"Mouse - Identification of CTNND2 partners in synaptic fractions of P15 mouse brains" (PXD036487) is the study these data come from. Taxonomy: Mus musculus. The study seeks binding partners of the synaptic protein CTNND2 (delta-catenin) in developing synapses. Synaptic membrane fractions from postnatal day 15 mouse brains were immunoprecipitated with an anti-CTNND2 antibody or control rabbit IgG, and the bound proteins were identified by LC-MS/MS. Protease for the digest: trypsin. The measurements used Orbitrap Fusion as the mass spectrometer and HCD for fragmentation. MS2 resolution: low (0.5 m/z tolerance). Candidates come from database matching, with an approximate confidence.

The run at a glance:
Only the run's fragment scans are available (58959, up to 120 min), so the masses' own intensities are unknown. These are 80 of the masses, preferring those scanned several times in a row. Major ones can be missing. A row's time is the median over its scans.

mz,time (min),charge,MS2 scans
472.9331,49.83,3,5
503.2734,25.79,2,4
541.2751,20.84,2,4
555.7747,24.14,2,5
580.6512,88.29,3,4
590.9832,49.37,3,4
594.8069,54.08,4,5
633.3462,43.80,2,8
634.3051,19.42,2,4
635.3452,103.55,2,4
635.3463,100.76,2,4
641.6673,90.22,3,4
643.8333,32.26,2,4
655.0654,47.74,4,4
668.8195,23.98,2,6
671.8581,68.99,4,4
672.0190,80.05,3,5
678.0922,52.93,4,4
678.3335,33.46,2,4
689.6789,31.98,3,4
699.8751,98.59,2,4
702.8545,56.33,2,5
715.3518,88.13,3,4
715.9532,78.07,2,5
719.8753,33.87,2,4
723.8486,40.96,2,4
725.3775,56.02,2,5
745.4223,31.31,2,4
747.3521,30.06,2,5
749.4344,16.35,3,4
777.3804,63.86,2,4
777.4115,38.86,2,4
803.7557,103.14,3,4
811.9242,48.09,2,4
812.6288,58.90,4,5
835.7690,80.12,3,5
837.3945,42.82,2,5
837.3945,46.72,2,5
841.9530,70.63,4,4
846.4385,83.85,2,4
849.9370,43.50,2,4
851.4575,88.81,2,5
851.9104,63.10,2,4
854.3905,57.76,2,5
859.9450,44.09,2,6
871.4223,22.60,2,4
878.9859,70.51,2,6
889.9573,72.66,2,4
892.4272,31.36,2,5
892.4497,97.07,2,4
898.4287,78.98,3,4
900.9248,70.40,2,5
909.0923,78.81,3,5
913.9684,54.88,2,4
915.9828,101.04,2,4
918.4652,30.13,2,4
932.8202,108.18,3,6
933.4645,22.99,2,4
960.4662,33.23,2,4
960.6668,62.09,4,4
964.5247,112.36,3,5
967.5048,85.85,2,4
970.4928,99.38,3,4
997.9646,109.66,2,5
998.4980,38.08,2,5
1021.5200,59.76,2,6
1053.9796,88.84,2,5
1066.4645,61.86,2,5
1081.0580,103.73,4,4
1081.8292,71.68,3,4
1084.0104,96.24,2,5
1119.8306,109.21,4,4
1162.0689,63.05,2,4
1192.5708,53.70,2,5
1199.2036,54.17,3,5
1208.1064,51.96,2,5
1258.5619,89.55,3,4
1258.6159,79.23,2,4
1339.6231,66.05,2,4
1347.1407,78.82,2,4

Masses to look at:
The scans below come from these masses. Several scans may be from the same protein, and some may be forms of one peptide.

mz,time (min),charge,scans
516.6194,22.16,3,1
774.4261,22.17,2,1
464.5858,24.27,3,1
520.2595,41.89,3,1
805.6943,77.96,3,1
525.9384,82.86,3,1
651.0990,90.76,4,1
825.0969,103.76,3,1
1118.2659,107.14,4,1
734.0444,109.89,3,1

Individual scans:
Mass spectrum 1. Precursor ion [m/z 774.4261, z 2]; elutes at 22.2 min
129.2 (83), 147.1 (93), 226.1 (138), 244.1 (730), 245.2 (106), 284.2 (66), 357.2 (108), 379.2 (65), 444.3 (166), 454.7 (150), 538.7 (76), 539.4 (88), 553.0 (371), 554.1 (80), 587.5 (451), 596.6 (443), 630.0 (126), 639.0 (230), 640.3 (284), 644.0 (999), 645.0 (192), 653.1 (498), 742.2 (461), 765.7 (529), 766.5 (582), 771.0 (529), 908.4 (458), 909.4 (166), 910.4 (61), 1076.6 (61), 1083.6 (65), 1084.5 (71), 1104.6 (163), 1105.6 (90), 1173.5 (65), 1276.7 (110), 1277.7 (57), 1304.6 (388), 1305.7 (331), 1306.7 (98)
Best match: RLNHSYHPVSLPK
Confidence in the match: almost certain
Source protein: Ubiquitin carboxyl-terminal hydrolase CYLD (Cyld, Q80TQ2)
Marked peaks: [(147.1, "y(1)"), (244.1, "y(2)"), (357.2, "y(3)"), (444.3, "y(4)"), (640.3, "y(6)"), (908.4, "b(7)"), (454.7, "b(7)++"), (1104.6, "b(9)"), (553.0, "b(9)++"), (596.6, "b(10)++"), (1304.6, "b(11)"), (653.1, "b(11)++"), (226.1, "y(2)-H2O"), (1173.5, "b(10)-H2O"), (1076.6, "a(9)"), (1276.7, "a(11)"), (765.7, "precursor-H2O++"), (909.4, "b(7) 13C"), (1105.6, "b(9) 13C"), (1305.7, "b(11) 13C")]

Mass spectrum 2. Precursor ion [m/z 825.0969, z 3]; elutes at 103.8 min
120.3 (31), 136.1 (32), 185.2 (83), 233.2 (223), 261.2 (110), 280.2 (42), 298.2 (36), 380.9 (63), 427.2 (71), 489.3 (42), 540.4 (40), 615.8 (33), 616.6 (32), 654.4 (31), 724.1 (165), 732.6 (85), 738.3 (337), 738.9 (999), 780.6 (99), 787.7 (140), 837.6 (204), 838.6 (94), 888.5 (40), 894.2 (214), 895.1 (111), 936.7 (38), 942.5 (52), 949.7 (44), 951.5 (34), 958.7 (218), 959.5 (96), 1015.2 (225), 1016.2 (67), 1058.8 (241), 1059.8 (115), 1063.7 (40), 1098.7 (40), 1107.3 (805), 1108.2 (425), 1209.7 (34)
Best match: IFPSLELNITDLLEDTPRQCR
Confidence in the match: almost certain
Source protein: Ubiquitin carboxyl-terminal hydrolase CYLD (Cyld, Q80TQ2)
Marked peaks: [(380.9, "y(6)++"), (615.8, "y(10)++"), (724.1, "y(12)++"), (780.6, "y(13)++"), (837.6, "y(14)++"), (894.2, "y(15)++"), (958.7, "y(16)++"), (1015.2, "y(17)++"), (1058.8, "y(18)++"), (1107.3, "y(19)++"), (738.3, "y(19)+++"), (787.7, "y(20)+++"), (261.2, "b(2)"), (949.7, "y(16)-H2O++"), (732.6, "y(19)-H2O+++"), (427.2, "b(4)-H2O"), (540.4, "b(5)-H2O"), (233.2, "a(2)"), (120.3, "immonium F")]

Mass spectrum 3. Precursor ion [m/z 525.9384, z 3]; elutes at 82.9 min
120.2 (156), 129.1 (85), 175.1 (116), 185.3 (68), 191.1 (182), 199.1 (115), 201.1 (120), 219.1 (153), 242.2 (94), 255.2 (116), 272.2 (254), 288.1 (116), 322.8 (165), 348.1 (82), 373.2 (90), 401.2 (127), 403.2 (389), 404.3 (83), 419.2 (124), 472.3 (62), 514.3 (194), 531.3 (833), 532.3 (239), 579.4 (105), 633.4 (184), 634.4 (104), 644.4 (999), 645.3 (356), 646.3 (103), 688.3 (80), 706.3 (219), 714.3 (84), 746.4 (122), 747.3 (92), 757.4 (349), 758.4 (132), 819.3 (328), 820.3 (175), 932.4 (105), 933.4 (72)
Best match: FAEAPSCLIIQMPR
Confidence in the match: almost certain
Source protein: Ubiquitin carboxyl-terminal hydrolase CYLD (Cyld, Q80TQ2)
Marked peaks: [(175.1, "y(1)"), (272.2, "y(2)"), (403.2, "y(3)"), (531.3, "y(4)"), (644.4, "y(5)"), (322.8, "y(5)++"), (757.4, "y(6)"), (579.4, "y(10)++"), (219.1, "b(2)"), (348.1, "b(3)"), (419.2, "b(4)"), (706.3, "b(7)"), (819.3, "b(8)"), (932.4, "b(9)"), (255.2, "y(2)-NH3"), (201.1, "b(2)-H2O"), (688.3, "b(7)-H2O"), (191.1, "a(2)"), (401.2, "b(4)-H2O or b(8)-H2O++"), (514.3, "y(4)-NH3 or b(10)-H2O++"), (404.3, "y(3) 13C"), (532.3, "y(4) 13C"), (645.3, "y(5) 13C"), (758.4, "y(6) 13C"), (820.3, "b(8) 13C"), (933.4, "b(9) 13C")]

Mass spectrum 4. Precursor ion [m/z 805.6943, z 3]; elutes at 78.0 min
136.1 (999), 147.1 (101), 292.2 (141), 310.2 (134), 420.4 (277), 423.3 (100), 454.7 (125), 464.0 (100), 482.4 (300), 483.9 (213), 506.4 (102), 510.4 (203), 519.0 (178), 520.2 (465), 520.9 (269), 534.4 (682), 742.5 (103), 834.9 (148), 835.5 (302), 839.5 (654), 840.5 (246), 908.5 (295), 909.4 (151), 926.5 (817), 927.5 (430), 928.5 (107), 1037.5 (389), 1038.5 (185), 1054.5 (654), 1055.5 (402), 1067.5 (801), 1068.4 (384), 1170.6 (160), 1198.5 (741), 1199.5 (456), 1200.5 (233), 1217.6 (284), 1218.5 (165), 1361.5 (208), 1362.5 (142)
Best match: RLLCD[-18.0106]AYM[+15.9949]CMYQSPTMSLYK
Confidence in the match: more likely than not
Source protein: Ubiquitin carboxyl-terminal hydrolase CYLD (Cyld, Q80TQ2), if the peptide is right
Marked peaks: [(147.1, "y(1)"), (310.2, "y(2)"), (423.3, "y(3)"), (510.4, "y(4)"), (742.5, "y(6)"), (839.5, "y(7)"), (420.4, "y(7)++"), (926.5, "y(8)"), (464.0, "y(8)++"), (1054.5, "y(9)"), (1217.6, "y(10)"), (1067.5, "b(9)"), (534.4, "b(9)++"), (1198.5, "b(10)"), (1361.5, "b(11)"), (1037.5, "y(9)-NH3"), (292.2, "y(2)-H2O or b(5)++"), (136.1, "immonium Y"), (840.5, "y(7) 13C"), (927.5, "y(8) 13C"), (1038.5, "y(9)-NH3 13C"), (1055.5, "y(9) 13C"), (1068.4, "b(9) 13C"), (1199.5, "b(10) 13C"), (1218.5, "y(10) 13C"), (1362.5, "b(11) 13C")]

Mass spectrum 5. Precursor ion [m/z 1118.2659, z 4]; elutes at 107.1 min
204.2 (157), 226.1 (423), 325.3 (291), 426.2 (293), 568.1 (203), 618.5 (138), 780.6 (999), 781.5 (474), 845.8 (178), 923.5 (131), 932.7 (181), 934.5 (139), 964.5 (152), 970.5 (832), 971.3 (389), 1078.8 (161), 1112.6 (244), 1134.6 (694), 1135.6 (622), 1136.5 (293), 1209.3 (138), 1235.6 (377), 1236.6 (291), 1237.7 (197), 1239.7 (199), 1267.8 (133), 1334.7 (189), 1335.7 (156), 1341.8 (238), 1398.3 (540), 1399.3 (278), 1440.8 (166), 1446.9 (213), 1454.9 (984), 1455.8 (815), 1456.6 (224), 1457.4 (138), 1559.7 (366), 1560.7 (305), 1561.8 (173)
Best match: YGKDDSAWLFFDSMADRDGGQNGFNIPQVTPCPEVGEYLK selected as M+3
Confidence in the match: about even
Not ruled out: YGKDDSAWLFFDSMADRDGGQN[+0.9840]GFNIPQVTPCPEVGEYLK selected as M+2 (less likely)
Deamidation and a 13C precursor both add about 1 Da.
Source protein: Ubiquitin carboxyl-terminal hydrolase CYLD (Cyld, Q80TQ2)
Marked peaks, taking the likeliest candidate: [(934.5, "y(8)"), (1134.6, "y(10)"), (568.1, "y(10)++"), (1235.6, "y(11)"), (618.5, "y(11)++"), (1334.7, "y(12)"), (1559.7, "y(14)"), (780.6, "y(14)++"), (923.5, "b(8)"), (1267.8, "b(23)++"), (845.8, "b(23)+++"), (1398.3, "b(25)++"), (932.7, "b(25)+++"), (1454.9, "b(26)++"), (970.5, "b(26)+++"), (1135.6, "y(10) 13C"), (1236.6, "y(11) 13C"), (1335.7, "y(12) 13C"), (1560.7, "y(14) 13C")]

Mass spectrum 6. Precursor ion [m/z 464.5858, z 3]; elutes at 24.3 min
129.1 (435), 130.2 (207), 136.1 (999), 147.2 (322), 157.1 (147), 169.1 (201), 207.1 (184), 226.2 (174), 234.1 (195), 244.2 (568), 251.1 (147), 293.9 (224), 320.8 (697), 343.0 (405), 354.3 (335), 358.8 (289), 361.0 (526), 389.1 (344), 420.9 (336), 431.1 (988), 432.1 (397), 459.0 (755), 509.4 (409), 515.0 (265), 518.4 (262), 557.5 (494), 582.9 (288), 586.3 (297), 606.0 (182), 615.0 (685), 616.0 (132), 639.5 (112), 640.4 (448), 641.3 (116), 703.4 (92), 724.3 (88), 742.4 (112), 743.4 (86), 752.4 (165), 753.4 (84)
Compared with scan 1, this peptide measures about 156.10 Da lighter. The peaks in common include scan 1's y(1), y(2) and y(6). Shifted by that mass, divided by the ion's charge: scan 1's b(7) to 752.4 (b(6) here), b(10)++ to 518.4 (b(9)++ here).
Best match: LNHSYHPVSLPK
Confidence in the match: almost certain
Source protein: Ubiquitin carboxyl-terminal hydrolase CYLD (Cyld, Q80TQ2)
Marked peaks: [(147.2, "y(1)"), (244.2, "y(2)"), (640.4, "y(6)"), (320.8, "y(6)++"), (582.9, "y(10)++"), (752.4, "b(6)"), (518.4, "b(9)++"), (129.1, "y(1)-H2O"), (226.2, "y(2)-H2O"), (389.1, "y(7)++ or y(10)+++"), (136.1, "immonium Y"), (641.3, "y(6) 13C"), (753.4, "b(6) 13C")]

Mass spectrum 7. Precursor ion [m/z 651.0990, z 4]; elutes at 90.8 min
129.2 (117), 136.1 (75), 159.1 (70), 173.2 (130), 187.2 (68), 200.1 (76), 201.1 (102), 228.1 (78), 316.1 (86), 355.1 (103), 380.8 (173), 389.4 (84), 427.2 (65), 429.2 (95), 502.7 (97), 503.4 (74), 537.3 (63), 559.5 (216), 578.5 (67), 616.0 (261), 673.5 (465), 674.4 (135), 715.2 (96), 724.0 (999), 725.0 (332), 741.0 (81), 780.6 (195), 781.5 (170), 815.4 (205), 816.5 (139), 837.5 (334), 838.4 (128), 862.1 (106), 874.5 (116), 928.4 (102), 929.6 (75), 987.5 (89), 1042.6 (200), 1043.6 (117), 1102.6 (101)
Compared with scan 2, this peptide measures about 128.10 Da heavier. Recurring here: that scan's y(6)++, y(10)++, y(12)++, y(13)++ and y(14)++. Shifted by that mass: that scan's b(2) to 389.4 (b(3) here).
Best match: KIFPSLELNITDLLEDTPRQCR
Confidence in the match: highly likely
Source protein: Ubiquitin carboxyl-terminal hydrolase CYLD (Cyld, Q80TQ2)
Marked peaks: [(380.8, "y(6)++"), (502.7, "y(8)++"), (559.5, "y(9)++"), (616.0, "y(10)++"), (673.5, "y(11)++"), (724.0, "y(12)++"), (780.6, "y(13)++"), (837.5, "y(14)++"), (389.4, "b(3)"), (815.4, "b(7)"), (928.4, "b(8)"), (1042.6, "b(9)"), (578.5, "b(10)++"), (987.5, "y(8)-NH3"), (816.5, "b(7) 13C"), (929.6, "b(8) 13C"), (1043.6, "b(9) 13C")]

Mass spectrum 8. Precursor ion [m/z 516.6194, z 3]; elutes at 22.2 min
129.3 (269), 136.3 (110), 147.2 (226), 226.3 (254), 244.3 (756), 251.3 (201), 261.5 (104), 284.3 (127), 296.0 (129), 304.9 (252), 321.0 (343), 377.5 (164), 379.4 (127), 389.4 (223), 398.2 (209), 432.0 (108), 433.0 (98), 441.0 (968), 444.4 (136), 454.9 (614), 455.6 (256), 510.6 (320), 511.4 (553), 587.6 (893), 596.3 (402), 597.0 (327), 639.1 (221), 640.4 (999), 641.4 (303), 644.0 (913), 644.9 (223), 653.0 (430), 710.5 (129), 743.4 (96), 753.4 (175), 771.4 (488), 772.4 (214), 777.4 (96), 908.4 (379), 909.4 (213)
Same neutral mass as scan 1, at another charge and at about the same time. The peaks in common include scan 1's b(7), b(7)++, b(10)++, b(11)++, y(1), y(2), y(4) and y(6).
Best match: RLNHSYHPVSLPK
Confidence in the match: almost certain
Source protein: Ubiquitin carboxyl-terminal hydrolase CYLD (Cyld, Q80TQ2)
Marked peaks: [(147.2, "y(1)"), (244.3, "y(2)"), (444.4, "y(4)"), (640.4, "y(6)"), (321.0, "y(6)++"), (777.4, "y(7)"), (389.4, "y(7)++"), (261.5, "b(4)++"), (304.9, "b(5)++"), (771.4, "b(6)"), (908.4, "b(7)"), (454.9, "b(7)++"), (596.3, "b(10)++"), (398.2, "b(10)+++"), (653.0, "b(11)++"), (753.4, "b(6)-H2O"), (587.6, "b(10)-H2O++"), (644.0, "b(11)-H2O++"), (510.6, "precursor-H2O+++"), (641.4, "y(6) 13C"), (772.4, "b(6) 13C"), (909.4, "b(7) 13C")]

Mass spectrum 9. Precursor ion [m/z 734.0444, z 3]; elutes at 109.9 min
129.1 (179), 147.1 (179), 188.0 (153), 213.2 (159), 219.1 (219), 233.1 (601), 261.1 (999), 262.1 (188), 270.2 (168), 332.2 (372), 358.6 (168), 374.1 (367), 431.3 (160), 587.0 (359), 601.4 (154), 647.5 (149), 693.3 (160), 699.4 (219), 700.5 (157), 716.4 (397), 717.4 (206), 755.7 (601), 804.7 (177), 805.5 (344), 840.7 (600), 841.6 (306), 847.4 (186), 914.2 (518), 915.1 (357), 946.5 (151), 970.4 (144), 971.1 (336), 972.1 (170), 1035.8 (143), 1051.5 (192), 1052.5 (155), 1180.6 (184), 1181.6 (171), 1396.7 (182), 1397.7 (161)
Best match: MELFAVLCIETSHYVAFVK
Confidence in the match: almost certain
Source protein: Ubiquitin carboxyl-terminal hydrolase CYLD (Cyld, Q80TQ2)
Marked peaks: [(147.1, "y(1)"), (1051.5, "y(9)"), (1180.6, "y(10)"), (647.5, "y(11)++"), (1396.7, "y(12)"), (755.7, "y(13)++"), (804.7, "y(14)++"), (840.7, "y(15)++"), (914.2, "y(16)++"), (970.4, "y(17)++"), (261.1, "b(2)"), (374.1, "b(3)"), (129.1, "y(1)-H2O"), (233.1, "a(2)"), (1052.5, "y(9) 13C"), (1181.6, "y(10) 13C"), (1397.7, "y(12) 13C")]

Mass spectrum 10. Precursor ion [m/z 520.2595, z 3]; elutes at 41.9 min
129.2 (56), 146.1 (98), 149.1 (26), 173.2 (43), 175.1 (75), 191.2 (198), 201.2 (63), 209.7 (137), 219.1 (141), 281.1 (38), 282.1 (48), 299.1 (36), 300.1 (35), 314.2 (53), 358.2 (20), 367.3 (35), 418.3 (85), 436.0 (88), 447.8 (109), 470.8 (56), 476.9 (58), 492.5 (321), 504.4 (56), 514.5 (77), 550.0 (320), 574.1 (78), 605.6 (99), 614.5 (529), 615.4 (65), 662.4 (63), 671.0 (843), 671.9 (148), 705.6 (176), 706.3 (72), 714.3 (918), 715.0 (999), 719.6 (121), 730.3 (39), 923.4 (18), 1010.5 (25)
Best match: MSLEDLHSLDSRR
Confidence in the match: almost certain
Source protein: Ubiquitin carboxyl-terminal hydrolase CYLD (Cyld, Q80TQ2)
Marked peaks: [(175.1, "y(1)"), (418.3, "y(3)"), (209.7, "y(3)++"), (367.3, "y(6)++"), (436.0, "y(7)++"), (492.5, "y(8)++"), (550.0, "y(9)++"), (614.5, "y(10)++"), (671.0, "y(11)++"), (447.8, "y(11)+++"), (714.3, "y(12)++"), (476.9, "y(12)+++"), (219.1, "b(2)"), (358.2, "y(6)-H2O++"), (705.6, "y(12)-H2O++"), (201.2, "b(2)-H2O"), (191.2, "a(2)")]

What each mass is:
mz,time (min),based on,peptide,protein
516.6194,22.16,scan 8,RLNHSYHPVSLPK,Cyld
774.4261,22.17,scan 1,RLNHSYHPVSLPK,Cyld
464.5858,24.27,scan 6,LNHSYHPVSLPK,Cyld
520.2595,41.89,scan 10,MSLEDLHSLDSRR,Cyld
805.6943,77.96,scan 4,RLLCD[-18.0106]AYM[+15.9949]CMYQSPTMSLYK (uncertain),"Cyld, if the peptide is right"
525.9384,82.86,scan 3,FAEAPSCLIIQMPR,Cyld
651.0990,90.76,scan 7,KIFPSLELNITDLLEDTPRQCR,Cyld
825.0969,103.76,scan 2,IFPSLELNITDLLEDTPRQCR,Cyld
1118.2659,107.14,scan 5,YGKDDSAWLFFDSMADRDGGQNGFNIPQVTPCPEVGEYLK selected as M+3 (uncertain),Cyld
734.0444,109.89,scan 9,MELFAVLCIETSHYVAFVK,Cyld

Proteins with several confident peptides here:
- Scans 1, 2, 3, 5, 6, 7, 8, 9 and 10: 8 peptides of Ubiquitin carboxyl-terminal hydrolase CYLD (Cyld, Q80TQ2). These scans cover residues 741-754, 764-785, 826-838 and 855-926 of its 952 residues. Scan 4 may belong here too.